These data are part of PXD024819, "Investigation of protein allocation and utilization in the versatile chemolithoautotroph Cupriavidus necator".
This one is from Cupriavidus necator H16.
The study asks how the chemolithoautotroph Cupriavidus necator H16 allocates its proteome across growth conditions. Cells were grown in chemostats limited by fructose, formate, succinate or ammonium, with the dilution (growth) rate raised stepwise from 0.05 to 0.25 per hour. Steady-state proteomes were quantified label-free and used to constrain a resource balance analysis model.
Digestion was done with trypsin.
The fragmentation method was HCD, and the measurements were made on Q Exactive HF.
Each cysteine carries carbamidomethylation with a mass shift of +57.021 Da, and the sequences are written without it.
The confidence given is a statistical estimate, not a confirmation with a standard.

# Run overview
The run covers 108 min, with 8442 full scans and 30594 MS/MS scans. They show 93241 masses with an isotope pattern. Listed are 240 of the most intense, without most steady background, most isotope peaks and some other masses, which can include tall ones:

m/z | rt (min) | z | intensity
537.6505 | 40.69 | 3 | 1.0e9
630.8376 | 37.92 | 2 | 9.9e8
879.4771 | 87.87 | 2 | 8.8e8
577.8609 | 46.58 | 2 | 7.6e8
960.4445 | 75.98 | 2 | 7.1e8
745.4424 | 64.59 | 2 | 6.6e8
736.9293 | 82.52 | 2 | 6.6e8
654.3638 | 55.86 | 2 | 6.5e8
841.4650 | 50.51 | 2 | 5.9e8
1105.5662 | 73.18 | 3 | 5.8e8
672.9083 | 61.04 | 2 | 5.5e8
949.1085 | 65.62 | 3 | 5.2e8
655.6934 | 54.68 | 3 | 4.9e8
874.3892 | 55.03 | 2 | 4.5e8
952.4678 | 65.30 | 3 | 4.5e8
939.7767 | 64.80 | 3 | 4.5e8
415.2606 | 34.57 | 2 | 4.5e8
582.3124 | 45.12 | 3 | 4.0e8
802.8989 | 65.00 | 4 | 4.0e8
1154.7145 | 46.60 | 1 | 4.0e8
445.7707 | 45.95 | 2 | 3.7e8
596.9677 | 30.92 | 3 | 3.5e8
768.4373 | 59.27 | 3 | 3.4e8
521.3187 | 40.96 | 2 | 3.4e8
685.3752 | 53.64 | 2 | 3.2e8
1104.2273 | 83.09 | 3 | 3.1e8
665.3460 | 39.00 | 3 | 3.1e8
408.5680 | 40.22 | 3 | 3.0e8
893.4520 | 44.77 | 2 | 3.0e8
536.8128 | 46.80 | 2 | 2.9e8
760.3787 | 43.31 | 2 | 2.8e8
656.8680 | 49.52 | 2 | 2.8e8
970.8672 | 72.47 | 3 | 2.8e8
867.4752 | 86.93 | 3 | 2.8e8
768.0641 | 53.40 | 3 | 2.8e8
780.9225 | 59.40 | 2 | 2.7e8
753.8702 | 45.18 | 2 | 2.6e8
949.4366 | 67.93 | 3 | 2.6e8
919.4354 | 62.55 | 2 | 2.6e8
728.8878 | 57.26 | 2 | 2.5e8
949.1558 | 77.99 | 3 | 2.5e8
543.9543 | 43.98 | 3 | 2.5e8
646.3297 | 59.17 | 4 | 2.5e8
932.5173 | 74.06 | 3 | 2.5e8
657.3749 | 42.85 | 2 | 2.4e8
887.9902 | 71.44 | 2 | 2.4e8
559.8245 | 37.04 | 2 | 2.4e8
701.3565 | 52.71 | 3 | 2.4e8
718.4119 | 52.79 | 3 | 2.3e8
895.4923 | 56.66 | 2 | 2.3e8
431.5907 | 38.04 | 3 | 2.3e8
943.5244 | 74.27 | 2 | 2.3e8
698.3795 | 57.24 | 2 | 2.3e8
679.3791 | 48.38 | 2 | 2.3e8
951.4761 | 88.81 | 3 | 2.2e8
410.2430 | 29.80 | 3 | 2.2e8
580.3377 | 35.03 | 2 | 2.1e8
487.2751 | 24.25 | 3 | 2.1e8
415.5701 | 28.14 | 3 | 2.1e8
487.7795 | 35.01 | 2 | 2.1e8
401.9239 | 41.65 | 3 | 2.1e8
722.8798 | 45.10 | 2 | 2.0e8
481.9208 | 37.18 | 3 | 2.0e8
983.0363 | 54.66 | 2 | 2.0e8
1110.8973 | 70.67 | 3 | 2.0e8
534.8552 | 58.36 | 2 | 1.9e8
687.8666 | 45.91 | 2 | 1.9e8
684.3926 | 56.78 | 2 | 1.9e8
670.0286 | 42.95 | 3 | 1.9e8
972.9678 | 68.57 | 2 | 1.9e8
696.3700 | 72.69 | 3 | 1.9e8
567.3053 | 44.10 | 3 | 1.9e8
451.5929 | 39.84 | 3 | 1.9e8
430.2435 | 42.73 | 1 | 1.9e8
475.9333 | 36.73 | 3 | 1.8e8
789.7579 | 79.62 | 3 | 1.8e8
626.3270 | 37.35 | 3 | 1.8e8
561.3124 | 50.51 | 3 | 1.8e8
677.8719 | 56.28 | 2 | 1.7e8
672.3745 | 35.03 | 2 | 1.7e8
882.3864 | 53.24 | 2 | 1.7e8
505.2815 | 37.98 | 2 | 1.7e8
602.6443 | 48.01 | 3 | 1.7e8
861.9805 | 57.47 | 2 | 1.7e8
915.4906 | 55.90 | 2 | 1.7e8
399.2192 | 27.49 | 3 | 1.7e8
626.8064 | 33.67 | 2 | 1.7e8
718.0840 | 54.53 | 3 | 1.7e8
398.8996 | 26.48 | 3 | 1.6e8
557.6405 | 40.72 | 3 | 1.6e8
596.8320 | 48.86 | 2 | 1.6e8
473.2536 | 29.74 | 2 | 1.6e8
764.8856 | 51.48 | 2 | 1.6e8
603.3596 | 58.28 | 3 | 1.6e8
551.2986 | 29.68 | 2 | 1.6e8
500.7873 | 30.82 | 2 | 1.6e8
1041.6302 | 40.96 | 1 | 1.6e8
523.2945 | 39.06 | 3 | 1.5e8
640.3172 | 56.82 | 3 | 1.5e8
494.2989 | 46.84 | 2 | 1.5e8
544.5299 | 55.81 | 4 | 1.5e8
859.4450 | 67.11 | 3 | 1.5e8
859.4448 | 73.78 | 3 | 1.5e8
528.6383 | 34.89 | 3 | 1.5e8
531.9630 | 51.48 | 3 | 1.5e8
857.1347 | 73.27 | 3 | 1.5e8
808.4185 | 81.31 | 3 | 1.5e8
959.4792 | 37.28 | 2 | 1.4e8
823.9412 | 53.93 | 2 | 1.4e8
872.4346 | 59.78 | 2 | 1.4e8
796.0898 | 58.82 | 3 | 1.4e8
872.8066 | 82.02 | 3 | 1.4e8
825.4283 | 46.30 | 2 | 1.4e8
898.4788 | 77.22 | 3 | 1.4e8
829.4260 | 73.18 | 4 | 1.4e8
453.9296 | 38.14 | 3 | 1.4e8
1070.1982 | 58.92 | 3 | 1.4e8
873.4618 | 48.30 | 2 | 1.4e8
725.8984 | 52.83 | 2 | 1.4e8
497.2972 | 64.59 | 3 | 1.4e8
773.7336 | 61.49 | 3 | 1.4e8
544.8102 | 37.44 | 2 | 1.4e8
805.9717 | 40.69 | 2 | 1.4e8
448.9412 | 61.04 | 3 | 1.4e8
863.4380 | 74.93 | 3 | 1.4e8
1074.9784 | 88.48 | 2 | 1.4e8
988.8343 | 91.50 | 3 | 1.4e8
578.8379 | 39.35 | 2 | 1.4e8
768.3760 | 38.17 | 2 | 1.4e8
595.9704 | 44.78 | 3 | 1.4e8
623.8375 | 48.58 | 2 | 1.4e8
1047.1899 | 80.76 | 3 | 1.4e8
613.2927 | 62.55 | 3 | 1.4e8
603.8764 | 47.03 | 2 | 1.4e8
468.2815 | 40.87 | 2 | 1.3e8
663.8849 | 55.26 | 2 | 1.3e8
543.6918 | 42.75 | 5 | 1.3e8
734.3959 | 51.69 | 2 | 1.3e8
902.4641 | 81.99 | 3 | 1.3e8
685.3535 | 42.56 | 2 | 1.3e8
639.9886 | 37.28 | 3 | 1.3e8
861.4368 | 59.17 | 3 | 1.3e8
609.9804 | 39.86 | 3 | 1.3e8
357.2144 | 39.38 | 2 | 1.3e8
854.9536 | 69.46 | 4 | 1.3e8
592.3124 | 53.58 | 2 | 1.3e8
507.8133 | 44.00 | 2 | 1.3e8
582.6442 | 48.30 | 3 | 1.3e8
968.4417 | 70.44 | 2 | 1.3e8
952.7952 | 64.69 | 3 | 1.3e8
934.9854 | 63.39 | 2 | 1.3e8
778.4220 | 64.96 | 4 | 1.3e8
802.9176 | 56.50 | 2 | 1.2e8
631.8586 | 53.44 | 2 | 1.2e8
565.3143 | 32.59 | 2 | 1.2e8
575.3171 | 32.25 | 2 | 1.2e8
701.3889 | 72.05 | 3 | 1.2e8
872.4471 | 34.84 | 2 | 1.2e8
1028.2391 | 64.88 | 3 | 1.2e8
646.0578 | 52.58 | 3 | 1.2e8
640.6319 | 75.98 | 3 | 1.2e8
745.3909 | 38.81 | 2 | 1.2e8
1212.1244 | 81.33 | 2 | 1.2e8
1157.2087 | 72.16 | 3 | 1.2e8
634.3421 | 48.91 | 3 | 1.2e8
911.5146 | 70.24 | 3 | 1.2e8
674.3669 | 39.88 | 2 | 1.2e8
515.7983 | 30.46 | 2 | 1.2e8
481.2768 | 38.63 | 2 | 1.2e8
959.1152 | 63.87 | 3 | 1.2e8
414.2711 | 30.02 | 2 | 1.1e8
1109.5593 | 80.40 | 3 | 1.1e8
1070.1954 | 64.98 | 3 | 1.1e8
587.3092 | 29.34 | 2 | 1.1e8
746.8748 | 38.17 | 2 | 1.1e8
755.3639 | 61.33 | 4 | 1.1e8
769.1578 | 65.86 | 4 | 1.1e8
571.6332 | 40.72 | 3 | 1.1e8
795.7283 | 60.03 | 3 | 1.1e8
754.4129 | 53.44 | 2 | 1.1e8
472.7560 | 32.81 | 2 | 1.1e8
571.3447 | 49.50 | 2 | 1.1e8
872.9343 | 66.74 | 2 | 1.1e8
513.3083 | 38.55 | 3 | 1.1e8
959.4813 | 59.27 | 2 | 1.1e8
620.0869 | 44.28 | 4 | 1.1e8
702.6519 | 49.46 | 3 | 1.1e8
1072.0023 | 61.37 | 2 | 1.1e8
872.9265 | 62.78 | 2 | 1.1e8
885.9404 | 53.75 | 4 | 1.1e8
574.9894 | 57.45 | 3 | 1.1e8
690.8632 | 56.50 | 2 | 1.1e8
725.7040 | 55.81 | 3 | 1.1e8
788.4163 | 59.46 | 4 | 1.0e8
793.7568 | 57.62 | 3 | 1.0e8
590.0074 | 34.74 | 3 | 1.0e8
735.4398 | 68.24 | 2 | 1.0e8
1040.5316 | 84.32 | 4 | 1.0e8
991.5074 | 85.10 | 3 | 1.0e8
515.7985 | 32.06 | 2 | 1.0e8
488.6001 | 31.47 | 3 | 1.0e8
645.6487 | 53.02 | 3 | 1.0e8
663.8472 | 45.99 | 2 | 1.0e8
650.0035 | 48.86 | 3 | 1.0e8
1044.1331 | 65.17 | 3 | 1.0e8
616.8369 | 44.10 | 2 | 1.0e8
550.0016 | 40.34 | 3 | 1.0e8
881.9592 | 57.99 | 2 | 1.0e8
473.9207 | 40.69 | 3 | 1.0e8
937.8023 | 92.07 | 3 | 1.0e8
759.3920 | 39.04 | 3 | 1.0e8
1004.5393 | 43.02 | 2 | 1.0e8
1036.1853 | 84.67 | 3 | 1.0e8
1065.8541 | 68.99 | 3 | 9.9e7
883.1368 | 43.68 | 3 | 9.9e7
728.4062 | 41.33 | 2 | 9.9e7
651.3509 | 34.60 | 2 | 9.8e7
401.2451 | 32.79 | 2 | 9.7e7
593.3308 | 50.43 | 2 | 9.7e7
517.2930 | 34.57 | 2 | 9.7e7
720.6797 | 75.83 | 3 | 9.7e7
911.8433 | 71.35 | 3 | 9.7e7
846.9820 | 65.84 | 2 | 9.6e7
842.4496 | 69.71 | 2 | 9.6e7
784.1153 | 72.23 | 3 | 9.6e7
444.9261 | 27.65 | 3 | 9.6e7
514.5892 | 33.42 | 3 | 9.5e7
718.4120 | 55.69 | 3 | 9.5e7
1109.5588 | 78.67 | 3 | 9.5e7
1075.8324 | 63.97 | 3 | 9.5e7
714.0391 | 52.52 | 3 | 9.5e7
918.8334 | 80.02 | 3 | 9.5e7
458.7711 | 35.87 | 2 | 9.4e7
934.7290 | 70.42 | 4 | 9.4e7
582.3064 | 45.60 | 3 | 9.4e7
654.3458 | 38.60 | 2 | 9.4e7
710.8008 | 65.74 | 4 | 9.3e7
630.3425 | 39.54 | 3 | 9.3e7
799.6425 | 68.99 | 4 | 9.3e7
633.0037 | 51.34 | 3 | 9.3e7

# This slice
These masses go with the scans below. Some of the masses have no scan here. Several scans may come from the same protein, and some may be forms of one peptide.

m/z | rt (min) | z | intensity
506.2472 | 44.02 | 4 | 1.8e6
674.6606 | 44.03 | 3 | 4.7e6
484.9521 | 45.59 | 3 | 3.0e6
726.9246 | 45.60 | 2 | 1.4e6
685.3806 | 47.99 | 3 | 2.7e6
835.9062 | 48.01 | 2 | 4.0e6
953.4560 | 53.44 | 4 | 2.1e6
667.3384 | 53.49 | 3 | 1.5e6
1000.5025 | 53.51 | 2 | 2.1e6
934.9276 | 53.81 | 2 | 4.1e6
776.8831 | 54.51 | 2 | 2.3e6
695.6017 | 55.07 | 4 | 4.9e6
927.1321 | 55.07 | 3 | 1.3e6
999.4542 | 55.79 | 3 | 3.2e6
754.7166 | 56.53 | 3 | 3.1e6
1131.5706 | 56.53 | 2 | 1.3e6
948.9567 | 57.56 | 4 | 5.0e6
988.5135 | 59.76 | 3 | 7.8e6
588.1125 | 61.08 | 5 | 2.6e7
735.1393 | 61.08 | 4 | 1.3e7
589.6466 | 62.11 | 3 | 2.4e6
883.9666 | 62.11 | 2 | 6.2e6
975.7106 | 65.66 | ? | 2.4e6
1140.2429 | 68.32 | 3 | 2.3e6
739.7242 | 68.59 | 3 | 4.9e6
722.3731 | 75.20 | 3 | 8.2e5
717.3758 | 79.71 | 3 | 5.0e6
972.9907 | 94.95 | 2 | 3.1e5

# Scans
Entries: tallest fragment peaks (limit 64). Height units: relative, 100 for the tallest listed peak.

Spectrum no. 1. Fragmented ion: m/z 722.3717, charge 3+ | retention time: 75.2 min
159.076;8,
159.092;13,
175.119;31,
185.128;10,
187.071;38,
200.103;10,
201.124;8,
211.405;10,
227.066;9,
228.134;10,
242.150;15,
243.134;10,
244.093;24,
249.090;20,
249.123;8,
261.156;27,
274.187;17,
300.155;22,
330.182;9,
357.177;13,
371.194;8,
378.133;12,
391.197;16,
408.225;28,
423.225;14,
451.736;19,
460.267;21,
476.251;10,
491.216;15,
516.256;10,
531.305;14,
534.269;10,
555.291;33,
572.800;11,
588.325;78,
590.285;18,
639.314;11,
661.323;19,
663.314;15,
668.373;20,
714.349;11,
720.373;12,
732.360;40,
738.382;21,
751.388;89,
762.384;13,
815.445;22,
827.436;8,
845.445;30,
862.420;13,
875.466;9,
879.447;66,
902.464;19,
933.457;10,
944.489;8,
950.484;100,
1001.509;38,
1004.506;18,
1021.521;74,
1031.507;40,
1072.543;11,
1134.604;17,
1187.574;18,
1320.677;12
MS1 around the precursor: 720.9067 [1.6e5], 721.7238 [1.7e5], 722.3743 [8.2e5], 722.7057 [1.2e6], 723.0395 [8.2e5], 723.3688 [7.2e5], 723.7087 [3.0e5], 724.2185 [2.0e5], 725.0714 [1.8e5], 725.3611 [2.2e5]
Possible sequences:
- M[Oxidation]TELVAALGELAAQYGAWVR (very high, 99%)
Protein: Ribosomal protein uS12 methylthiotransferase RimO (rimO, Q0KBP2)
Assigned peaks: 950.48: y8+; 751.39: y6+; 588.33: y5+; 1021.52: y9+; 879.45: y7+; 732.36: b7+; 1031.51: b10+; 187.07: int GE; 175.12: y1+; 845.45: b8+; 300.16: int LGE; 460.27: y3+; 249.09: b2+; 661.32: b6+; 902.46: b9+; 590.29: b5+; 274.19: y2+; 1134.60: y10+; 242.15: int VAA; 491.22: b4+; 531.31: y4+; 862.42: y7-NH3+; 159.09: imm(W); 1320.68: y12+; 378.13: b3+; 714.35: b7-H2O+; 200.10: int AQ; 933.46: y8-NH3+; 185.13: int AL; 243.13: int EL; 159.08: int GE-CO; 827.44: b8-H2O+; 371.19: int ALGE

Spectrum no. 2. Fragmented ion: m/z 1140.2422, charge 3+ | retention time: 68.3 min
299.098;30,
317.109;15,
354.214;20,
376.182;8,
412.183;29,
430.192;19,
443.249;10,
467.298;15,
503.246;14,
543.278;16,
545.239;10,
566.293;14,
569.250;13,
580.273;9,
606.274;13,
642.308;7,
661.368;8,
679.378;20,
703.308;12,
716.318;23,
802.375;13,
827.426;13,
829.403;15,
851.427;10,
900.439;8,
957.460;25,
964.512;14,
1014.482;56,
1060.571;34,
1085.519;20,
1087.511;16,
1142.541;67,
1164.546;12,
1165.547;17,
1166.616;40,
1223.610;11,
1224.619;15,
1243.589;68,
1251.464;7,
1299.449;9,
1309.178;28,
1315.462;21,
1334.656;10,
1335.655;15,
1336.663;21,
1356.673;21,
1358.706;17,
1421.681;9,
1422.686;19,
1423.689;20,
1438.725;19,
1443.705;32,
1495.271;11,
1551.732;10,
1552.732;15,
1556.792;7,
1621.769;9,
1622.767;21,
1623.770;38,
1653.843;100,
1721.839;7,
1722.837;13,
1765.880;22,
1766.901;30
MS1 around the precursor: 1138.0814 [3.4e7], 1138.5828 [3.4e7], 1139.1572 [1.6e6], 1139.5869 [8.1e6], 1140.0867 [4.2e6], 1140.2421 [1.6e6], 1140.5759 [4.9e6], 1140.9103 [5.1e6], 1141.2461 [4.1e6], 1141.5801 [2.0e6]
Possible sequences:
- NDSLLCVGLDPDPQKLPLSLTGAGGAIFSFCR (very high, 99%)
Protein: Orotidine 5'-phosphate decarboxylase (pyrF, Q0K6Y9)
Assigned peaks: 1653.84: y16+; 1243.59: y12+; 1142.54: y11+; 1014.48: y9+; 1166.62: y22++; 1060.57: y20++; 1443.71: y14+; 299.10: b3-H2O+; 412.18: b4-H2O+; 1309.18: y25++; 957.46: y8+; 716.32: y5+; 1765.88: b16+; 1356.67: y13+; 679.38: int PDPQKL; 354.21: int PQK; 1085.52: y10+; 430.19: b4+; 1438.73: y27++; 1358.71: y26++; 543.28: b5+; 1087.51: b10+; 829.40: y6+; 467.30: int PQKL; 317.11: b3+; 566.29: int PDPQK; 802.38: b7+; 569.25: y4+; 827.43: y16++; 703.31: b6+; 1495.27: y28++; 900.44: y7+; 1556.79: y15+

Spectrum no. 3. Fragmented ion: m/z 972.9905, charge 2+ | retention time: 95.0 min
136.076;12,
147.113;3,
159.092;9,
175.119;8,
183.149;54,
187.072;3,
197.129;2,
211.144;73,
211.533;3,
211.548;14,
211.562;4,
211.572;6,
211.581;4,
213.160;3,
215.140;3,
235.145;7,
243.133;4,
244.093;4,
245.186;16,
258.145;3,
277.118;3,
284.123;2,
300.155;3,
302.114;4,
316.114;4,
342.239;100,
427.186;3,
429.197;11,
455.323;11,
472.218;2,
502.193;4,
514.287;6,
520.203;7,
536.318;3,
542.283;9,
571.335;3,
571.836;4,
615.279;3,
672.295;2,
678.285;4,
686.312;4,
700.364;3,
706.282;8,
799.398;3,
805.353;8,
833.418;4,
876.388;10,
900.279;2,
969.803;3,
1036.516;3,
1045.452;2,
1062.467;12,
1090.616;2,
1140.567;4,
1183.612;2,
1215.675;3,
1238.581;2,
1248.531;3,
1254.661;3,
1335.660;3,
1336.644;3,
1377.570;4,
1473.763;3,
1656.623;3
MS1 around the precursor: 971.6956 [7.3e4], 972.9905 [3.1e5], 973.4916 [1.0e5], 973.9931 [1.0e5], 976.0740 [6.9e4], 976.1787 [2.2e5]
Possible sequences:
- FEQDWVAWGEELLPLL (very high, 99%)
Protein: Transcriptional regulator (H16_B0222, Q0K4Q1)
Assigned peaks: 342.24: y3+; 245.19: y2+; 1062.47: b8+; 429.20: int GEEL; 455.32: y4+; 876.39: b7+; 159.09: imm(W); 805.35: b6+; 706.28: b5+; 520.20: b4+; 678.29: a5+; 1377.57: b11+; 502.19: b4-H2O+; 316.11: int GEE; 277.12: b2+; 1248.53: b10+; 472.22: int DWVA

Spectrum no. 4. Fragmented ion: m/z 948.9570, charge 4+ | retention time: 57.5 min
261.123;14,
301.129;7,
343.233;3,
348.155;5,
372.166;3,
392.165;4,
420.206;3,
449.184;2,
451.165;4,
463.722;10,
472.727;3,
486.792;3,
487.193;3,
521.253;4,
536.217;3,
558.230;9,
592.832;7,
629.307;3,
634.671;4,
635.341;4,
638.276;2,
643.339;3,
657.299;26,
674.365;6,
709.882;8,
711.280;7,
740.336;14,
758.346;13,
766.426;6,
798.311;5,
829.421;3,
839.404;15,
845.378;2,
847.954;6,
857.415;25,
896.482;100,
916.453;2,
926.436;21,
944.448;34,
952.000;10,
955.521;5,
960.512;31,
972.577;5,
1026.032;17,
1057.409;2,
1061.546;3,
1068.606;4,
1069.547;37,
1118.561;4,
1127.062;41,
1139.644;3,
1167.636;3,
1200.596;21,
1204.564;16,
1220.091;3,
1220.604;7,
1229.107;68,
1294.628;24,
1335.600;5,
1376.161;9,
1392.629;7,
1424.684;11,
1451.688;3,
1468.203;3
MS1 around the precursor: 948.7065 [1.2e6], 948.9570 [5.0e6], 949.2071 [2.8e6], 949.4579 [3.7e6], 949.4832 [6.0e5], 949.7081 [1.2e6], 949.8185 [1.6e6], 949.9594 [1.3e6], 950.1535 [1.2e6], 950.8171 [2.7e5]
Possible sequences:
- YHADAVTVSPYMGFDSMQPYLAYPDRGVIVLCR via the M+1 peak (very high, 99%)
Protein: Orotidine 5'-phosphate decarboxylase (pyrF, Q0K6Y9)
Assigned peaks: 896.48: y15++; 1229.11: y21++; 1127.06: y19++; 1069.55: y18++; 944.45: b9+; 960.51: y16++; 657.30: b6+; 857.42: b8+; 1294.63: y22++; 1200.60: y20++; 926.44: b9-H2O+; 1026.03: y17++; 1204.56: b11+; 839.40: b8-H2O+; 740.34: b7-H2O+; 261.12: int PY; 758.35: b7+; 1424.68: y24++; 952.00: y16-NH3++; 463.72: b9-H2O++; 1376.16: y23++; 558.23: b5+; 709.88: y12++; 301.13: b2+; 1220.60: y21-NH3++; 711.28: int PYMGFD; 592.83: y10++; 1392.63: b13+; 847.95: y14++; 674.37: y11++; 766.43: y13++; 348.16: int SPY; 972.58: y8+; 1335.60: b12+; 521.25: b10++; 451.17: int MGFD; 392.17: int PYM; 1468.20: y25++; 420.21: b8-H2O++; 629.31: a6+; 472.73: b9++; 487.19: b4+; 372.17: b3+; 1167.64: y10-NH3+; 486.79: y8++; 1220.09: y21-H2O++; 829.42: a8+; 449.18: int PYMG; 916.45: a9+

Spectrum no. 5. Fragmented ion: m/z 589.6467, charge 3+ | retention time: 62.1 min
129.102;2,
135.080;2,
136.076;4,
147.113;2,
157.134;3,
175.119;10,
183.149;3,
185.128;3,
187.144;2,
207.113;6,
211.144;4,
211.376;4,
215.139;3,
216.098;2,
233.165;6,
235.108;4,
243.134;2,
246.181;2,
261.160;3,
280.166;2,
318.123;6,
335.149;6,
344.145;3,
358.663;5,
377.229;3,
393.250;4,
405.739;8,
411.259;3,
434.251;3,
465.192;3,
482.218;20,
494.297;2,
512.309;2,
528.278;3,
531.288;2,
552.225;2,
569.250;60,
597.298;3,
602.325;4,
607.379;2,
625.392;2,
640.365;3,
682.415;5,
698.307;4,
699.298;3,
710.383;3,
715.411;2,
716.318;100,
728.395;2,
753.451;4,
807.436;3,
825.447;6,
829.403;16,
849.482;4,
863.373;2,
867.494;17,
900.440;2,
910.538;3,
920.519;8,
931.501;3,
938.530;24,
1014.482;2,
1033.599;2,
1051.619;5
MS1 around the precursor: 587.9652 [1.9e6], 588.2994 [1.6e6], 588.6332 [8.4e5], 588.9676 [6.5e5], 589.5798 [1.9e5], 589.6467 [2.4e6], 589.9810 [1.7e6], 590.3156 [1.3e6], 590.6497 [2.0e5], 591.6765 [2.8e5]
Relative to scan 2, the neutral mass is about 1651.79 Da lighter. The peaks in common include that scan's y4+, y5+, y6+, y7+ and y9+.
Possible sequences:
- LPLSLTGAGGAIFSFCR (high, 95%)
Protein: Orotidine 5'-phosphate decarboxylase (pyrF, Q0K6Y9)
Assigned peaks: 716.32: y5+; 569.25: y4+; 938.53: b11+; 482.22: y3+; 867.49: b10+; 829.40: y6+; 175.12: y1+; 920.52: b11-H2O+; 233.17: int IF-CO; 318.12: y2-NH3+; 335.15: y2+; 207.11: int FS-CO; 682.42: b7+; 358.66: y5++; 1051.62: b12+; 393.25: b4-H2O+; 849.48: b10-H2O+; 753.45: b8+; 698.31: y5-H2O+; 211.14: b2+; 235.11: int FS; 157.13: int AI-CO; 261.16: int IF; 699.30: y5-NH3+; 411.26: b4+; 910.54: a11+; 465.19: y3-NH3+; 183.15: a2+; 215.14: int LT; 185.13: int AI; 607.38: b6-H2O+; 512.31: int PLSLT; 900.44: y7+; 1014.48: y9+; 625.39: b6+; 187.14: int LT-CO; 1033.60: b12-H2O+; 552.23: y4-NH3+

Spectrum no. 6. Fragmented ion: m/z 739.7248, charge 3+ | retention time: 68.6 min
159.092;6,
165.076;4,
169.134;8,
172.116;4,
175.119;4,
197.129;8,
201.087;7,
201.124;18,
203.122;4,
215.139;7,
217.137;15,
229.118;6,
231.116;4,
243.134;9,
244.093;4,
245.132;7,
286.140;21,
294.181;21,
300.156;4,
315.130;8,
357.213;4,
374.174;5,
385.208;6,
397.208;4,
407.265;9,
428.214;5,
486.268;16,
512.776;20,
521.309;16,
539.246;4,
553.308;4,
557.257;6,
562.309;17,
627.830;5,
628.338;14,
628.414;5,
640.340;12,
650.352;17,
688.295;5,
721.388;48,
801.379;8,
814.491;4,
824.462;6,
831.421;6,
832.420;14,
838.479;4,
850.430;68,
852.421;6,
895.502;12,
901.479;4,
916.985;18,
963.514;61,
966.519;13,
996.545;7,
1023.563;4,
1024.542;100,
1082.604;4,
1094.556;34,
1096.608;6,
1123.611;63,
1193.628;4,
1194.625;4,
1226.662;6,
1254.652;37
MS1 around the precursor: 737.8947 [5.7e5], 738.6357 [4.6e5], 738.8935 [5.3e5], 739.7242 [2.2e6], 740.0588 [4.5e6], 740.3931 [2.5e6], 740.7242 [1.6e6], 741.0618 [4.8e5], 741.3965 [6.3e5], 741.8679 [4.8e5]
Possible sequences:
- GDLVSRPVAEVMLEAENLFK (very high, 99%)
Protein: Ribosomal protein uS12 methylthiotransferase RimO (rimO, Q0KBP2)
Assigned peaks: 1024.54: b10+; 850.43: y7+; 1123.61: b11+; 963.51: y8+; 721.39: y6+; 1254.65: b12+; 1094.56: y9+; 294.18: y2+; 286.14: b3+; 512.78: b10++; 916.99: y16++; 201.12: int DL-CO; 650.35: y5+; 562.31: b11++; 521.31: y4+; 217.14: int ML-CO; 628.34: b6+; 832.42: y7-H2O+; 966.52: y17++; 895.50: b9+; 243.13: int LE; 407.27: y3+; 315.13: int AEN; 169.13: int PV-CO; 197.13: int PV; 215.14: int LE-CO; 201.09: int AE; 245.13: int ML; 996.55: a10+; 229.12: int DL; 1226.66: a12+; 824.46: b8+; 385.21: b4+; 627.83: b12++; 428.21: int AENL; 374.17: int MLE; 553.31: b11-H2O++; 231.12: int VM; 300.16: int VAE; 203.12: int VM-CO; 397.21: int PVAE; 1194.63: y10+ isotope; 244.09: int EN; 1193.63: y10+; 357.21: a4+

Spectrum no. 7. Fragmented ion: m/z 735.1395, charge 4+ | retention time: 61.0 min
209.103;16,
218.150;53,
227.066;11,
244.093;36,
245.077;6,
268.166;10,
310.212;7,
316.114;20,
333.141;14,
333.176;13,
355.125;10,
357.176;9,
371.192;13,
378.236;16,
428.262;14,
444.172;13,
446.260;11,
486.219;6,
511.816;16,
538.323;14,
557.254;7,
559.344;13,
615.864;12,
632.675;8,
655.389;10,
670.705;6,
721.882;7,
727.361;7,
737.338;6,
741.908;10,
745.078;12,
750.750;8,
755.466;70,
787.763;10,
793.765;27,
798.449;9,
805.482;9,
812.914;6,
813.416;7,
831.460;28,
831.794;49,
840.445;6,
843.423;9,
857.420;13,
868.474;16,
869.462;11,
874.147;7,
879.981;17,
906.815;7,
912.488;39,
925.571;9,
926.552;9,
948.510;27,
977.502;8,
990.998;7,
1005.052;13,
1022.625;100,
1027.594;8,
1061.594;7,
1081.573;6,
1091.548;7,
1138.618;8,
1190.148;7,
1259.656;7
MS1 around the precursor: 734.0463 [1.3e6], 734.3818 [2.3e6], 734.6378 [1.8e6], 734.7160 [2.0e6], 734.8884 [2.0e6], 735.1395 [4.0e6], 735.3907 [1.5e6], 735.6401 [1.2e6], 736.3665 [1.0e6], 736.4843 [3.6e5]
Possible sequences:
- AEDQLEQLIHYIHDAHPGIPVILDAK via the M+2 peak (very high, 99%)
Protein: Orotidine 5'-phosphate decarboxylase (pyrF, Q0K6Y9)
Assigned peaks: 1022.63: y10+; 755.47: y7+; 218.15: y2+; 831.79: y22+++ isotope; 912.49: y24+++; 244.09: int DQ; 831.46: y22+++; 948.51: y17++; 793.77: y21+++; 316.11: b3+; 879.98: y16++; 209.10: int AH; 511.82: y10++; 378.24: y7++; 538.32: int PVILD; 333.18: y3+; 559.34: y5+; 444.17: b4+; 1005.05: y18++; 371.19: int QLE; 615.86: y12++; 227.07: int ED-H2O; 446.26: y4+; 268.17: int PGI; 741.91: y14++; 925.57: y9+; 357.18: int DQL; 798.45: y15++; 750.75: y20+++; 632.68: y17+++; 1061.59: y19++; 557.25: b5+; 874.15: y23+++; 310.21: int IPV; 1190.15: y21++; 245.08: int ED; 486.22: int EDQL

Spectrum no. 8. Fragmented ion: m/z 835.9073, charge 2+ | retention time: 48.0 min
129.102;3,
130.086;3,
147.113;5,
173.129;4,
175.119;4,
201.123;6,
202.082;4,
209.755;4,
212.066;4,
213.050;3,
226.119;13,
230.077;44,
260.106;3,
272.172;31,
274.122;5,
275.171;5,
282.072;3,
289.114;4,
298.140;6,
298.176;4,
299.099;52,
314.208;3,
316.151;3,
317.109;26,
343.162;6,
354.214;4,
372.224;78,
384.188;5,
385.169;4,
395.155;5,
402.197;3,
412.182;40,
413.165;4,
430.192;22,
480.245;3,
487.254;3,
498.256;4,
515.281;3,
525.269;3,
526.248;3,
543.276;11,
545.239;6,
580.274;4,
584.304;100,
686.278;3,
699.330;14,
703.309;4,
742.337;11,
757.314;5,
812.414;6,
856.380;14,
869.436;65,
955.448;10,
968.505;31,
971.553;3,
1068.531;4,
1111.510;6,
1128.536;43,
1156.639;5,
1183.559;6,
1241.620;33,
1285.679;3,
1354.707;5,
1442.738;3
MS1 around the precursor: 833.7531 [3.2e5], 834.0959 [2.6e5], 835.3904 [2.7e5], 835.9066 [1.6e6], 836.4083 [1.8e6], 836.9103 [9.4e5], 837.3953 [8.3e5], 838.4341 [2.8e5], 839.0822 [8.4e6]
Against scan 2, this peptide measures about 1747.90 Da lighter. Shared peaks include that scan's b3+, b4+, b5+ and b6+.
Possible sequences:
- NDSLLCVGLDPDPQK (very high, 99%)
Protein: Orotidine 5'-phosphate decarboxylase (pyrF, Q0K6Y9)
Assigned peaks: 584.30: y5+; 372.22: y3+; 869.44: y8+; 299.10: b3-H2O+; 230.08: b2+; 1128.54: y10+; 412.18: b4-H2O+; 1241.62: y11+; 968.51: y9+; 317.11: b3+; 430.19: b4+; 699.33: y6+; 226.12: int PQ; 543.28: b5+; 955.45: b9-NH3+; 1111.51: y10-NH3+; 298.14: int DSL-H2O; 201.12: int SL; 812.41: y7+; 1354.71: y12+; 147.11: y1+; 275.17: y2+; 274.12: int LC; 212.07: b2-H2O+; 202.08: a2+; 703.31: b6+; 289.11: a3+; 413.17: b4-NH3+; 354.21: y3-H2O+; 173.13: int SL-CO; 526.25: b5-NH3+; 213.05: b2-NH3+; 129.10: y1-H2O+; 316.15: int DSL; 402.20: a4+; 525.27: b5-H2O+; 686.28: b6-NH3+; 515.28: a5+; 130.09: y1-NH3+; 487.25: y4+; 260.11: int CV; 314.21: int SLL

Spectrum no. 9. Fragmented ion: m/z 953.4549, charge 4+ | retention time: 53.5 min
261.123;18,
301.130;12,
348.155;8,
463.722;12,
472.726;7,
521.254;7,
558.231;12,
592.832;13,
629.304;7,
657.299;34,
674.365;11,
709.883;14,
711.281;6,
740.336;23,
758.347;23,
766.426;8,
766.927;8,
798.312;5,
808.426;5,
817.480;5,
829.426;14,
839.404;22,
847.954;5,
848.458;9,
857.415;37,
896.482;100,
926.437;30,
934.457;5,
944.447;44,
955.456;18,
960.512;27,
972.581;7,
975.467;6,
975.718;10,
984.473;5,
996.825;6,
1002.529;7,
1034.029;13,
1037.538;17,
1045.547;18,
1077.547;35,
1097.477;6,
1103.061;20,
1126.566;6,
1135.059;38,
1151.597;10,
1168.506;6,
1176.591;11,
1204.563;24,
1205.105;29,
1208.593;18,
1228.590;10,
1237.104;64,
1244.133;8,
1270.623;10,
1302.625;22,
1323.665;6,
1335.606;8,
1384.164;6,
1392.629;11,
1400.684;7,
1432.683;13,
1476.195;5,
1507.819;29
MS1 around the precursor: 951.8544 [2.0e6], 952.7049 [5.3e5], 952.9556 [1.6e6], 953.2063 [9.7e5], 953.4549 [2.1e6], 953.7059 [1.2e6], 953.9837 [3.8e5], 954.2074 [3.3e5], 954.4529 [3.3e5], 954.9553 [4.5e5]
Possible sequences:
- YHADAVTVSPYMGFDSM[Oxidation]QPYLAYPDRGVIVLCR via the M+3 peak (very high, 99%)
Protein: Orotidine 5'-phosphate decarboxylase (pyrF, Q0K6Y9)
Assigned peaks: 896.48: y15++; 1237.10: y21++; 944.45: b9+; 1135.06: y19++; 857.42: b8+; 1077.55: y18++; 657.30: b6+; 926.44: b9-H2O+; 1205.11: y21-CH4SO++; 960.51: y16++; 1204.56: b11+; 740.34: b7-H2O+; 758.35: b7+; 1302.63: y22++; 839.40: b8-H2O+; 1103.06: y19-CH4SO++; 1045.55: y18-CH4SO++; 1208.59: y20++; 955.46: y24+++; 261.12: int PY; 709.88: y12++; 829.43: a8+; 1034.03: y17++; 592.83: y10++; 1432.68: y24++; 463.72: b9-H2O++; 301.13: b2+; 558.23: b5+; 1392.63: b13+; 674.37: y11++; 1176.59: y20-CH4SO++; 1270.62: y22-CH4SO++; 1228.59: y21-NH3++; 848.46: y14++ isotope; 766.93: y13++ isotope; 1335.61: b12+; 348.16: int SPY; 766.43: y13++; 472.73: b9++; 972.58: y8+; 629.30: a6+; 1400.68: y24-CH4SO++; 521.25: b10++; 711.28: int PYMGFD; 1384.16: y23++; 1476.20: y25++; 847.95: y14++; 984.47: y25+++

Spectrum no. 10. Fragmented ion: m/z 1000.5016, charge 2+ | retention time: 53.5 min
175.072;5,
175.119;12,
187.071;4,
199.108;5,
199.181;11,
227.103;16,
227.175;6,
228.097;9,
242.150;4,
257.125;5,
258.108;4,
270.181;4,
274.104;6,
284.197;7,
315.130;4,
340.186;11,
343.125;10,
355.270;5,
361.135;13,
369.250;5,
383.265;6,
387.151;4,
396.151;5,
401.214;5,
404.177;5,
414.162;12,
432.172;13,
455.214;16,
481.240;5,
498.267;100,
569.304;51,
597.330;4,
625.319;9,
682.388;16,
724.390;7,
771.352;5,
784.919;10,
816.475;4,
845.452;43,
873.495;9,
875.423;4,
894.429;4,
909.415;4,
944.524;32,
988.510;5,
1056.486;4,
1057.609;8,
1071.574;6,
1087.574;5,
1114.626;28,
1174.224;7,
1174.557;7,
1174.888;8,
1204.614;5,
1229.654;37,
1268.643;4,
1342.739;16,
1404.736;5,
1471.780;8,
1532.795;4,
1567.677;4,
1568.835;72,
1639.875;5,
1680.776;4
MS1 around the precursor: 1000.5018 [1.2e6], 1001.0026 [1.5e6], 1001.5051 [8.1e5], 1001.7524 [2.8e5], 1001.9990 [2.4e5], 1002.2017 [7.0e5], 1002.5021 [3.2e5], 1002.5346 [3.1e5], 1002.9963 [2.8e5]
Possible sequences:
- SSADAPEIDGLVYIAPPER (very high, 99%)
Protein: Ribosomal protein uS12 methylthiotransferase RimO (rimO, Q0KBP2)
Assigned peaks: 498.27: y4+; 1568.84: y14+; 569.30: y5+; 845.45: y7+; 1229.65: y11+; 944.52: y8+; 1114.63: y10+; 227.10: int PE; 455.21: int PEID; 1342.74: y12+; 682.39: y6+; 361.14: b4+; 432.17: b5+; 414.16: b5-H2O+; 175.12: y1+; 340.19: int PEI; 784.92: y14++; 343.13: b4-H2O+; 228.10: b3-H2O+; 625.32: int PEIDGL; 1471.78: y13+; 1057.61: y9+; 274.10: int SAD; 1639.88: y15+; 175.07: b2+; 481.24: y4-NH3+; 401.21: y3+; 771.35: b8+; 199.11: int PE-CO; 404.18: a5+; 1056.49: b11+; 270.18: int GLV; 187.07: int AD; 258.11: int ADA

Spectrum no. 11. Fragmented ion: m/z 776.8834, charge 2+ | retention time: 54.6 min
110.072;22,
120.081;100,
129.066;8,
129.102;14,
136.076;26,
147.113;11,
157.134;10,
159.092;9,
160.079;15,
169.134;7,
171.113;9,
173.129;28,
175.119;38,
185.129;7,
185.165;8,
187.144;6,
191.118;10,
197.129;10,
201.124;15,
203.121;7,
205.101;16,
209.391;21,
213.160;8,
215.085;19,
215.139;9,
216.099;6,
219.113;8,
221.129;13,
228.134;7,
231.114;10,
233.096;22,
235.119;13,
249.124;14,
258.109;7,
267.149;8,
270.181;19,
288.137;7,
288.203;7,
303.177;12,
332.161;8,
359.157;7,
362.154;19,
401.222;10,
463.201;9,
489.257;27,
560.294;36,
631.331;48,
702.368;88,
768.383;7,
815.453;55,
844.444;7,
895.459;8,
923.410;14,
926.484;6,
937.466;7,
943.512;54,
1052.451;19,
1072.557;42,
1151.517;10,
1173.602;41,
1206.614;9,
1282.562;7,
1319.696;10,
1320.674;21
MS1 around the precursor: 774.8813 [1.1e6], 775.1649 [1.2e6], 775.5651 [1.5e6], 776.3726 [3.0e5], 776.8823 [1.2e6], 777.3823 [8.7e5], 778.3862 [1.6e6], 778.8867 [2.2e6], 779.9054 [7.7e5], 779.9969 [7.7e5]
Possible sequences:
- MTFTEQLAAAWQR (very high, 99%)
Protein: Orotidine 5'-phosphate decarboxylase (pyrF, Q0K6Y9)
Assigned peaks: 120.08: imm(F); 702.37: y6+; 815.45: y7+; 943.51: y8+; 631.33: y5+; 1072.56: y9+; 1173.60: y10+; 175.12: y1+; 560.29: y4+; 489.26: y3+; 233.10: b2+; 1320.67: y11+; 362.15: b3-H2O+; 215.09: b2-H2O+; 205.10: a2+; 249.12: int TF; 221.13: int TF-CO; 303.18: y2+; 231.11: int TF-H2O; 157.13: int LA-CO; 463.20: b4-H2O+; 159.09: imm(W); 359.16: int TEQ; 258.11: int EQ; 185.13: int LA; 926.48: y8-NH3+

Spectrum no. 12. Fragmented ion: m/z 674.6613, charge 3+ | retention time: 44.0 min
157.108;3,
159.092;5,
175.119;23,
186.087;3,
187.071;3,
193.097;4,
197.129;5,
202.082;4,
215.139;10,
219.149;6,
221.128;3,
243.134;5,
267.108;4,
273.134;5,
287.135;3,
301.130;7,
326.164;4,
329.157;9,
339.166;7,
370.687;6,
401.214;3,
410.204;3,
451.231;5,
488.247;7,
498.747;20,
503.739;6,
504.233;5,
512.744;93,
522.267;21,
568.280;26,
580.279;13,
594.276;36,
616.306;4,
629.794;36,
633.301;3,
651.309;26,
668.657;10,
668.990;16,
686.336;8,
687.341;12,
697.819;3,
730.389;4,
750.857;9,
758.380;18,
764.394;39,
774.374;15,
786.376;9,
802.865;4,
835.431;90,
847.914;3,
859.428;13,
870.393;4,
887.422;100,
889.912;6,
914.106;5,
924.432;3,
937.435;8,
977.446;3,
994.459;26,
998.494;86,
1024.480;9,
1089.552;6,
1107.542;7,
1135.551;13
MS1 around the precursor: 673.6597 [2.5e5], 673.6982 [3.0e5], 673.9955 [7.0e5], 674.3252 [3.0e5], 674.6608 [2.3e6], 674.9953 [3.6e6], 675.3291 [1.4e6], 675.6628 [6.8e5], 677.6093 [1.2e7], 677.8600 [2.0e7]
Possible sequences:
- RGDIGSTAEHYALEAFER (very high, 99%)
Protein: Orotidine 5'-phosphate decarboxylase (pyrF, Q0K6Y9)
Assigned peaks: 887.42: b9+; 512.74: b10++; 835.43: y7+; 998.49: y8+; 764.39: y6+; 629.79: b12++; 594.28: b11++; 568.28: y9++; 651.31: y5+; 175.12: y1+; 522.27: y4+; 758.38: b8+; 668.99: precursor-NH3+++; 1135.55: y9+; 859.43: a9+; 687.34: b7+; 668.66: precursor-H2O+++; 215.14: int LE-CO; 1024.48: b10+; 786.38: b15++; 750.86: b14++; 329.16: b3+; 686.34: b13++; 301.13: int HY; 370.69: b8-H2O++; 503.74: b10-H2O++; 273.13: int HY-CO; 504.23: b10-NH3++; 451.23: y3+; 243.13: int LE; 730.39: a8+; 267.11: int EH; 870.39: b9-NH3+; 157.11: y1-H2O+; 924.43: b17++; 287.14: y2-NH3+; 633.30: y5-H2O+

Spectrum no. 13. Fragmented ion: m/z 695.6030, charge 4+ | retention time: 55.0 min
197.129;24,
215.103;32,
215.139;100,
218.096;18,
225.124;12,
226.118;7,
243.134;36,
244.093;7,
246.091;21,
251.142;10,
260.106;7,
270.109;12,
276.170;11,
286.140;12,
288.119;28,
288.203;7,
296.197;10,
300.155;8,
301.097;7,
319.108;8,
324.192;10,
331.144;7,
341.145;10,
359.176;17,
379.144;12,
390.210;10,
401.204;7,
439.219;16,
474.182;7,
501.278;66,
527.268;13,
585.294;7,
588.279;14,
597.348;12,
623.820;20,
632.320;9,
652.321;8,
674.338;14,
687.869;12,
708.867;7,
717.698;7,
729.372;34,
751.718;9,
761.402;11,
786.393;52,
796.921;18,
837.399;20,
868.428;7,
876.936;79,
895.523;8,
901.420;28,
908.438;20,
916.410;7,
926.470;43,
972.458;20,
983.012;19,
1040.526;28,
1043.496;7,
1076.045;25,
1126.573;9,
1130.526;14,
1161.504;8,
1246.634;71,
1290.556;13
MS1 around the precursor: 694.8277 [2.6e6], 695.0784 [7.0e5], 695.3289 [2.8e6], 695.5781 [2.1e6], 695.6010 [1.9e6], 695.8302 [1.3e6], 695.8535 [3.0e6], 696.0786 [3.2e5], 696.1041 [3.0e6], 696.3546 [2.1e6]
Possible sequences:
- EIVDATADLVCAFKPQIAYFHSQR (very high, 99%)
Protein: Orotidine 5'-phosphate decarboxylase (pyrF, Q0K6Y9)
Assigned peaks: 215.14: a2+; 876.94: y14++; 1246.63: y10+; 926.47: y15++; 243.13: b2+; 215.10: int VD; 1040.53: y17++; 288.12: int DAT; 1076.05: y18++; 623.82: y10++; 908.44: y7+; 837.40: y6+; 983.01: y16++; 796.92: y13++; 439.22: b4-H2O+; 674.34: y5+; 527.27: y4+; 687.87: y11++; 379.14: int CAF; 286.14: int VDA; 270.11: int DAT-H2O; 225.12: b2-H2O+; 761.40: y12++; 276.17: int FK; 324.19: b3-H2O+; 390.21: y3+; 1126.57: y19++; 300.16: int ADL; 226.12: int PQ; 260.11: int VC; 401.20: int TADL; 717.70: y18+++; 331.14: int VCA; 868.43: y14-NH3++
Probable co-eluting peptide: NMITGAAQMDGAILVCSAADGPMPQTR (4+), giving 246.09: b2+; 359.18: b3+; 501.28: y4+; 588.28: b6+; 632.32: y5+; 729.37: y6+; 786.39: y7+; 901.42: y8+; 972.46: y9+; 1043.50: y10+; 1130.53: y11+; 1161.50: b12+; 1290.56: y12+

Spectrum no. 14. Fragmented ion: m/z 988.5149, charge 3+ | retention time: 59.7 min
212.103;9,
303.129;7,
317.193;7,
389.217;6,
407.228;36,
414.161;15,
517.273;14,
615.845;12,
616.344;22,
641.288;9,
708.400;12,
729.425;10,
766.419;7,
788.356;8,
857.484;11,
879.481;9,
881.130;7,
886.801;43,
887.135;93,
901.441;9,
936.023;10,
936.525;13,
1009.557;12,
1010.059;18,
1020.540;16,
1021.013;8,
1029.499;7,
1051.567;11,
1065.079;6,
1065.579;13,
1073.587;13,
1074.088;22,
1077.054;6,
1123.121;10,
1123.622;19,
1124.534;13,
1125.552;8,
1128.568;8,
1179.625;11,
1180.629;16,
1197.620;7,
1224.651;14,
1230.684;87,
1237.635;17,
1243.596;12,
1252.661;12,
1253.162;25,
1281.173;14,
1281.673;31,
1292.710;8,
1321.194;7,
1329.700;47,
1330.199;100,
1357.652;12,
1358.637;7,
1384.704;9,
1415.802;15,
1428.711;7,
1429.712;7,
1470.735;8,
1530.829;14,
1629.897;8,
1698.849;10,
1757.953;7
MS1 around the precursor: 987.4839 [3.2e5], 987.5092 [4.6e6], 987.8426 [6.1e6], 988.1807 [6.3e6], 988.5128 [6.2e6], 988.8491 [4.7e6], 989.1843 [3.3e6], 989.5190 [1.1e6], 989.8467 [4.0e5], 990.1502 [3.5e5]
Possible sequences:
- TSNPGGSDVQFLQVDGKPLYQLVAEAAR via the M+3 peak (very high, 99%)
Protein: Orotidine 5'-phosphate decarboxylase (pyrF, Q0K6Y9)
Assigned peaks: 1330.20: y25++ isotope; 887.14: y25+++ isotope; 1230.68: y11+; 1329.70: y25++; 886.80: y25+++; 1281.67: y24++ isotope; 1253.16: y23++ isotope; 616.34: y6+; 1074.09: y19++ isotope; 1123.62: y20++ isotope; 1010.06: y18++ isotope; 1180.63: y21++; 1020.54: y9+; 1415.80: y13+; 414.16: int PGGSD; 1530.83: y14+; 1281.17: y24++; 517.27: y5+; 1065.58: y19-NH3++ isotope; 936.53: y17++ isotope; 1073.59: y19++; 708.40: y13++; 1009.56: y18++; 1252.66: y23++; 615.85: y11++; 857.48: y8+; 729.43: y7+; 1123.12: y20++; 936.02: y17++; 879.48: y16++; 212.10: int PGG; 1384.70: b27-H2O++; 1629.90: y15+; 1321.19: y25-NH3++; 303.13: b3+; 1757.95: y16+; 317.19: y3+; 389.22: int QFL; 1065.08: y19-NH3++

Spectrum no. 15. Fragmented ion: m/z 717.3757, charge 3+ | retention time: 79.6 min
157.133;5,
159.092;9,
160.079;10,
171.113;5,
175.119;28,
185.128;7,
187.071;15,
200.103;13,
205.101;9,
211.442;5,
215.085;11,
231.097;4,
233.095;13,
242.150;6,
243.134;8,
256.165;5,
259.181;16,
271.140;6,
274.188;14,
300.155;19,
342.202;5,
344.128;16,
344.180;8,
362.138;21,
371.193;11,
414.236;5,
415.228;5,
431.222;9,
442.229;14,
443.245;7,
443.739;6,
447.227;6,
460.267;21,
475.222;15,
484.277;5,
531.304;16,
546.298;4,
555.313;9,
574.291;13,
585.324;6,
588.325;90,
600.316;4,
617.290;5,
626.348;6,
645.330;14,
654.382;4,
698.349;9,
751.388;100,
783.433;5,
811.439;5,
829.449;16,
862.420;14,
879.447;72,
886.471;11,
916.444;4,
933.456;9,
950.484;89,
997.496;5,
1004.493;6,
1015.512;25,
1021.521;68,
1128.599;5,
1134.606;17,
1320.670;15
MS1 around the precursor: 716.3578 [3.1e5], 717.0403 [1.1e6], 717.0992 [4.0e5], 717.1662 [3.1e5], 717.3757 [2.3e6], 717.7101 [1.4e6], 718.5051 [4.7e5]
Possible sequences:
- MTELVAALGELAAQYGAWVR via the M+1 peak (very high, 99%)
Protein: Ribosomal protein uS12 methylthiotransferase RimO (rimO, Q0KBP2)
Assigned peaks: 751.39: y6+; 588.33: y5+; 950.48: y8+; 879.45: y7+; 1021.52: y9+; 175.12: y1+; 1015.51: b10+; 460.27: y3+; 362.14: b3+; 300.16: int LGE; 1134.61: y10+; 531.30: y4+; 344.13: b3-H2O+; 829.45: b8+; 187.07: int GE; 475.22: b4+; 1320.67: y12+; 645.33: b6+; 862.42: y7-NH3+; 274.19: y2+; 233.10: b2+; 200.10: int AQ; 574.29: b5+; 886.47: b9+; 371.19: int ALGE; 215.09: b2-H2O+; 159.09: imm(W); 698.35: b7-H2O+; 205.10: a2+; 933.46: y8-NH3+; 243.13: int EL; 344.18: int TEL; 185.13: int AL; 443.25: y3-NH3+; 242.15: int VAA; 271.14: int AAQ; 1004.49: y9-NH3+; 447.23: a4+; 997.50: b10-H2O+; 256.17: int AAL; 157.13: int AL-CO; 171.11: int VA; 342.20: int ELV; 1128.60: b11+; 811.44: b8-H2O+; 546.30: a5+; 231.10: int TE

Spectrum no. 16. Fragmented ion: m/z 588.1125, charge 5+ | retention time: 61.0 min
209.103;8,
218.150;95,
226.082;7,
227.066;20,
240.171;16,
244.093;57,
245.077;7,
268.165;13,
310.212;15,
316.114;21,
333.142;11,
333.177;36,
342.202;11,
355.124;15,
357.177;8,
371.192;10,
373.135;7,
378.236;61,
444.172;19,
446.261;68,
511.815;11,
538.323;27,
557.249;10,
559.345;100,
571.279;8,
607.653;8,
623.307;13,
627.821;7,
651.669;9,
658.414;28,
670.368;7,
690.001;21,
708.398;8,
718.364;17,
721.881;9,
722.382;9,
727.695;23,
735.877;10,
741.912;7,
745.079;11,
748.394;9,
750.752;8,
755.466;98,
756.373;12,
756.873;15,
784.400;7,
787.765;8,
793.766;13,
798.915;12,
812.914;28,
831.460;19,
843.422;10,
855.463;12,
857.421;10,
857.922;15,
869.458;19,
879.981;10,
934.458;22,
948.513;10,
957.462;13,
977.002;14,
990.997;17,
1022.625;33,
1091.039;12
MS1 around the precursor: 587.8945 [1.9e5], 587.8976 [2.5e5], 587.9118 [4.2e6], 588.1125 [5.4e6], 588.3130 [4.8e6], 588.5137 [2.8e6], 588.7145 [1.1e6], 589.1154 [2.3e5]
Possible sequences:
- AEDQLEQLIHYIHDAHPGIPVILDAK via the M+1 peak (very high, 99%)
Protein: Orotidine 5'-phosphate decarboxylase (pyrF, Q0K6Y9)
Assigned peaks: 559.35: y5+; 755.47: y7+; 218.15: y2+; 446.26: y4+; 378.24: y7++; 244.09: int DQ; 333.18: y3+; 1022.63: y10+; 658.41: y6+; 538.32: int PVILD; 727.70: b19+++; 316.11: b3+; 690.00: b18+++; 227.07: int ED-H2O; 831.46: y22+++; 444.17: b4+; 718.36: b12-H2O++; 310.21: int IPV; 355.12: int EDQ-H2O; 957.46: b16++; 268.17: int PGI; 793.77: y21+++; 1091.04: b19++; 511.82: y10++; 342.20: int ILD; 879.98: y16++; 371.19: int QLE; 948.51: y17++; 750.75: y20+++; 357.18: int DQL; 209.10: int AH; 741.91: y14++; 670.37: y18+++; 373.14: int EDQ; 245.08: int ED

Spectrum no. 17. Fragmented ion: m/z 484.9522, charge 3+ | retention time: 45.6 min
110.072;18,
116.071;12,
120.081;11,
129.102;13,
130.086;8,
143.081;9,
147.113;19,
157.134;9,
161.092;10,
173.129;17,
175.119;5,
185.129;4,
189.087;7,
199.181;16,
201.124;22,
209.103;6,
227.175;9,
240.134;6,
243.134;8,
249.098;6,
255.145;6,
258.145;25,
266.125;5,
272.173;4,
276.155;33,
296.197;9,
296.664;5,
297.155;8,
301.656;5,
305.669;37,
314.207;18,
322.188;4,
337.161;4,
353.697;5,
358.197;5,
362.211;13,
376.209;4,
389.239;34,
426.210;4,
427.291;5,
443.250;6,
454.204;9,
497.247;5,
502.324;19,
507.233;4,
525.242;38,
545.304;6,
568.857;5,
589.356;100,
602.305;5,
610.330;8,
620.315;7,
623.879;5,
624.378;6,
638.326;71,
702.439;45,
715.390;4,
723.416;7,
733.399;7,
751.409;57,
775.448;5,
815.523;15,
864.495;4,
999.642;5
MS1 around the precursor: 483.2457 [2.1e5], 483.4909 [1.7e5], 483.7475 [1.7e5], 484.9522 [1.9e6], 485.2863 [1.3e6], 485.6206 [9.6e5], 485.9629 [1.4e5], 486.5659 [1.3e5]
Possible sequences:
- STQHALLISLIEK (very high, 99%)
Protein: Transcriptional regulator (H16_B0222, Q0K4Q1)
Assigned peaks: 589.36: y5+; 638.33: b6+; 751.41: b7+; 702.44: y6+; 525.24: b5+; 389.24: y3+; 276.16: y2+; 258.15: y2-H2O+; 201.12: int IS; 147.11: y1+; 502.32: y4+; 110.07: imm(H); 314.21: int LIS; 173.13: int IS-CO; 199.18: int LL-CO; 815.52: y7+; 129.10: y1-H2O+; 161.09: a2+; 296.20: int LIS-H2O; 454.20: b4+; 227.18: int LL; 157.13: int AL-CO; 610.33: a6+; 243.13: int IE; 130.09: y1-NH3+; 620.32: b6-H2O+; 723.42: a7+; 189.09: b2+; 733.40: b7-H2O+; 443.25: int SLIE; 624.38: y11-NH3++; 209.10: int HA; 497.25: a5+; 999.64: y9+; 427.29: int LLIS; 623.88: y11-H2O++; 266.13: int QH; 568.86: y10++; 376.21: b7++; 507.23: b5-H2O+; 426.21: a4+; 185.13: int AL; 864.50: b8+; 337.16: int QHA; 322.19: int HAL

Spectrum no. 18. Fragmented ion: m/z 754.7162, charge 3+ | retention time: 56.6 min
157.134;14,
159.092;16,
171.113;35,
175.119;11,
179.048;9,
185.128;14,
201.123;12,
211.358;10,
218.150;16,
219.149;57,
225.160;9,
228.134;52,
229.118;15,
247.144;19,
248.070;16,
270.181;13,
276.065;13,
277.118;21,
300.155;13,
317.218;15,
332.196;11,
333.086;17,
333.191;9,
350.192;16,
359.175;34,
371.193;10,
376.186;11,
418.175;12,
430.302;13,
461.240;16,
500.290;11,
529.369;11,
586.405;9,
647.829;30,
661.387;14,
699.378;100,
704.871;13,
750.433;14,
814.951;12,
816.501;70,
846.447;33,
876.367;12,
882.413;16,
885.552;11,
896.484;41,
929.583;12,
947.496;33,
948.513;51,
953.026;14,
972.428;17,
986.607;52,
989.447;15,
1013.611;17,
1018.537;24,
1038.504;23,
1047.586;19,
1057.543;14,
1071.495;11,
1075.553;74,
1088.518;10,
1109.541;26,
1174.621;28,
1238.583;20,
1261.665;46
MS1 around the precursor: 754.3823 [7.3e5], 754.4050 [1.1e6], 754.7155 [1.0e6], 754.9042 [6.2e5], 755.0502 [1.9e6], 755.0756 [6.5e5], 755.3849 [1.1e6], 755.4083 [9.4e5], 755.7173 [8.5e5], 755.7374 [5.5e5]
Possible sequences:
- WNTTGQMGLVVGATFPNEIAR (high, 90%)
Protein: Orotidine 5'-phosphate decarboxylase (pyrF, Q0K6Y9)
Assigned peaks: 699.38: y6+; 1075.55: y10+; 228.13: int VGA; 947.50: y8+; 846.45: y7+; 1174.62: y11+; 1018.54: y9+; 972.43: b9-NH3+; 159.09: imm(W); 350.19: y6++; 989.45: b9+; 1057.54: y10-H2O+; 876.37: b8+; 418.18: int TGQM; 1071.50: b10-NH3+; 175.12: y1+; 1088.52: b10+
Probable co-eluting peptide: VAVEAGVTDFWWK (2+), giving 171.11: b2+; 270.18: b3+; 333.19: y2+; 882.41: y6+; 1038.50: y8+; 1109.54: y9+; 1238.58: y10+

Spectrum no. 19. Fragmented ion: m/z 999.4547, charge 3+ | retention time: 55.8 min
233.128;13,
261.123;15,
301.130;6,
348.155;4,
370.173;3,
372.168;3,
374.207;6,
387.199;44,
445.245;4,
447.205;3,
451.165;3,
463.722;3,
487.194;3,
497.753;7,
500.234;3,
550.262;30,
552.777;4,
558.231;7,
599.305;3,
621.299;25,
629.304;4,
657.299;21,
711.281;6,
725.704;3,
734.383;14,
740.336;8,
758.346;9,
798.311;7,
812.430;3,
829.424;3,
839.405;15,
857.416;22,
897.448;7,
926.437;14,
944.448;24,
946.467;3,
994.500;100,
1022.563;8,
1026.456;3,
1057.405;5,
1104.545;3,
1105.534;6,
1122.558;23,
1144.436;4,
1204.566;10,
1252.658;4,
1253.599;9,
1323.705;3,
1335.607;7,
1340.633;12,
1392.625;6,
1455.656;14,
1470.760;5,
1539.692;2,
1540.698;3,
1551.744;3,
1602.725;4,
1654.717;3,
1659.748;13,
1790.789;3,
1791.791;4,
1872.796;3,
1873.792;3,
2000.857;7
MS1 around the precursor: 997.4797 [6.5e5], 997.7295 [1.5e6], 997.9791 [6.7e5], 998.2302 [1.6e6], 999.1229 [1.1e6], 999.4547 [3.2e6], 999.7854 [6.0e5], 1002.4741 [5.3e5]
Possible sequences:
- YHADAVTVSPYMGFDSMQPYLAYPDR via the M+2 peak (very high, 99%)
Protein: Orotidine 5'-phosphate decarboxylase (pyrF, Q0K6Y9)
Assigned peaks: 994.50: y8+; 387.20: y3+; 550.26: y4+; 621.30: y5+; 944.45: b9+; 1122.56: y9+; 857.42: b8+; 657.30: b6+; 839.41: b8-H2O+; 261.12: int PY; 1455.66: y12+; 734.38: y6+; 926.44: b9-H2O+; 233.13: int PY-CO; 1659.75: y14+; 1340.63: y11+; 1204.57: b11+; 758.35: b7+; 1253.60: y10+; 740.34: b7-H2O+; 2000.86: b18+; 1335.61: b12+; 497.75: y8++; 558.23: b5+; 897.45: y7+; 301.13: b2+; 711.28: int PYMGFD; 1105.53: y9-NH3+; 1392.63: b13+; 374.21: int PYL; 1602.73: y13+; 552.78: y9-H2O++; 348.16: int SPY; 629.30: a6+; 1791.79: y15+ isotope; 445.25: int PYLA; 1873.79: b17+ isotope; 487.19: b4+; 463.72: b9-H2O++; 1790.79: y15+; 829.42: a8+; 370.17: y3-NH3+; 1104.55: y9-H2O+; 1540.70: b14+ isotope; 372.17: b3+; 451.17: int MGFD; 1654.72: b15+; 1872.80: b17+; 1539.69: b14+

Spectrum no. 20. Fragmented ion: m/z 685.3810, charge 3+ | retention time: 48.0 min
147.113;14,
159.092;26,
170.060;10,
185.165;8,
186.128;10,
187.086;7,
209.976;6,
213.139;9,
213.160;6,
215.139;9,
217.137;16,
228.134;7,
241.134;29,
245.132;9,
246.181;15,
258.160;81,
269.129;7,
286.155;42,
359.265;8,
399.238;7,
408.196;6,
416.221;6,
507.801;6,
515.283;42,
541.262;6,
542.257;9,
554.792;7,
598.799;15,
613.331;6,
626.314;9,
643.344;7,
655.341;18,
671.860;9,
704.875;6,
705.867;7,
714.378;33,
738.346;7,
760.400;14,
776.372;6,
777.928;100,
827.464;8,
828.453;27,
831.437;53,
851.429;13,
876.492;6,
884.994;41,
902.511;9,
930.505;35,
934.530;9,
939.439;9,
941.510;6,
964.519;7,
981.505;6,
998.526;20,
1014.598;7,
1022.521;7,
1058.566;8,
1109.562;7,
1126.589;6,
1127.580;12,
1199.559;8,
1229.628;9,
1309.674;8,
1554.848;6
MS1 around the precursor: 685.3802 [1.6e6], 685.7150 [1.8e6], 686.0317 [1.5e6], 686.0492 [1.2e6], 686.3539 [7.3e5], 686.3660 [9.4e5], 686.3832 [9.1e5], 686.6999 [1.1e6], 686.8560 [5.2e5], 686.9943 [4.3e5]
Possible sequences:
- WVLTPGASLDQREEILVK (high, 90%)
Protein: Transcriptional regulator (H16_B0222, Q0K4Q1)
Assigned peaks: 777.93: y14++; 258.16: a2+; 286.16: b2+; 884.99: y16++; 828.45: y15++; 159.09: imm(W); 246.18: y2+; 147.11: y1+; 934.53: y17++; 215.14: int LT; 185.17: int VL-CO; 359.27: y3+; 399.24: b3+; 1014.60: y8+; 507.80: y8++; 541.26: int PGASLD; 213.16: int VL; 1554.85: y14+
Probable co-eluting peptide: DLREVFAVQGNLAQPAAEK (3+), giving 515.28: y5+; 613.33: b5+; 643.34: y6+; 714.38: y7+; 760.40: b6+; 827.46: y8+; 831.44: b7+; 930.51: b8+; 941.51: y9+; 998.53: y10+; 1058.57: b9+; 1126.59: y11+; 1229.63: b11+

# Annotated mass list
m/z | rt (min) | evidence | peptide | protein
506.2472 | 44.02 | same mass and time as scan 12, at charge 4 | RGDIGSTAEHYALEAFER | pyrF
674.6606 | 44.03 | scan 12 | RGDIGSTAEHYALEAFER | pyrF
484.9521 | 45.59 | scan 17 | STQHALLISLIEK | Transcriptional regulator (Q0K4Q1)
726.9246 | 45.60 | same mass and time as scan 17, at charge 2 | STQHALLISLIEK | Transcriptional regulator (Q0K4Q1)
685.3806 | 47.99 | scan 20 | WVLTPGASLDQREEILVK | Transcriptional regulator (Q0K4Q1)
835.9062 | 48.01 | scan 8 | NDSLLCVGLDPDPQK | pyrF
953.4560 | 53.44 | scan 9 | YHADAVTVSPYMGFDSM[Oxidation]QPYLAYPDRGVIVLCR via the M+3 peak | pyrF
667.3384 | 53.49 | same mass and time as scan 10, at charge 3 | SSADAPEIDGLVYIAPPER | rimO
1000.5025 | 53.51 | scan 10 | SSADAPEIDGLVYIAPPER | rimO
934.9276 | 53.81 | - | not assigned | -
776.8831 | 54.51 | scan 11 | MTFTEQLAAAWQR | pyrF
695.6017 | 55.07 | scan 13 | EIVDATADLVCAFKPQIAYFHSQR | pyrF
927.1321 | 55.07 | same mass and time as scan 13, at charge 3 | EIVDATADLVCAFKPQIAYFHSQR | pyrF
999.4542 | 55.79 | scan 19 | YHADAVTVSPYMGFDSMQPYLAYPDR via the M+2 peak | pyrF
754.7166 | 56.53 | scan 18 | WNTTGQMGLVVGATFPNEIAR | pyrF
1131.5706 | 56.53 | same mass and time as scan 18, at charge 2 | WNTTGQMGLVVGATFPNEIAR | pyrF
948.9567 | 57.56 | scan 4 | YHADAVTVSPYMGFDSMQPYLAYPDRGVIVLCR via the M+1 peak | pyrF
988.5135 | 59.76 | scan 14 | TSNPGGSDVQFLQVDGKPLYQLVAEAAR via the M+3 peak | pyrF
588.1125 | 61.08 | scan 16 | AEDQLEQLIHYIHDAHPGIPVILDAK via the M+1 peak | pyrF
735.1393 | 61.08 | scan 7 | AEDQLEQLIHYIHDAHPGIPVILDAK via the M+2 peak | pyrF
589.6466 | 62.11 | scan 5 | LPLSLTGAGGAIFSFCR | pyrF
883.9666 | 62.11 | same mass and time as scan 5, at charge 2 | LPLSLTGAGGAIFSFCR | pyrF
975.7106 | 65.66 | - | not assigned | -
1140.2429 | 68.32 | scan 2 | NDSLLCVGLDPDPQKLPLSLTGAGGAIFSFCR | pyrF
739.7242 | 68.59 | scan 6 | GDLVSRPVAEVMLEAENLFK | rimO
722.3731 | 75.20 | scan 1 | M[Oxidation]TELVAALGELAAQYGAWVR | rimO
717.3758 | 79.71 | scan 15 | MTELVAALGELAAQYGAWVR via the M+1 peak | rimO
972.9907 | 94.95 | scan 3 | FEQDWVAWGEELLPLL | Transcriptional regulator (Q0K4Q1)

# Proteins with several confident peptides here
- Scans 1, 6, 10 and 15: 3 peptides of Ribosomal protein uS12 methylthiotransferase RimO (rimO, Q0KBP2). These scans cover residues 159-178, 214-233 and 398-416 of its 443 residues.
- Scans 2, 4, 5, 7, 8, 9, 11, 12, 13, 14, 16, 18 and 19: 11 peptides of Orotidine 5'-phosphate decarboxylase (pyrF, Q0K6Y9). These scans cover residues 1-174 and 177-197 of its 272 residues.
- Scans 3, 17 and 20: 3 peptides of Transcriptional regulator (H16_B0222, Q0K4Q1). These scans cover residues 2-14, 90-107 and 167-182 of its 182 residues.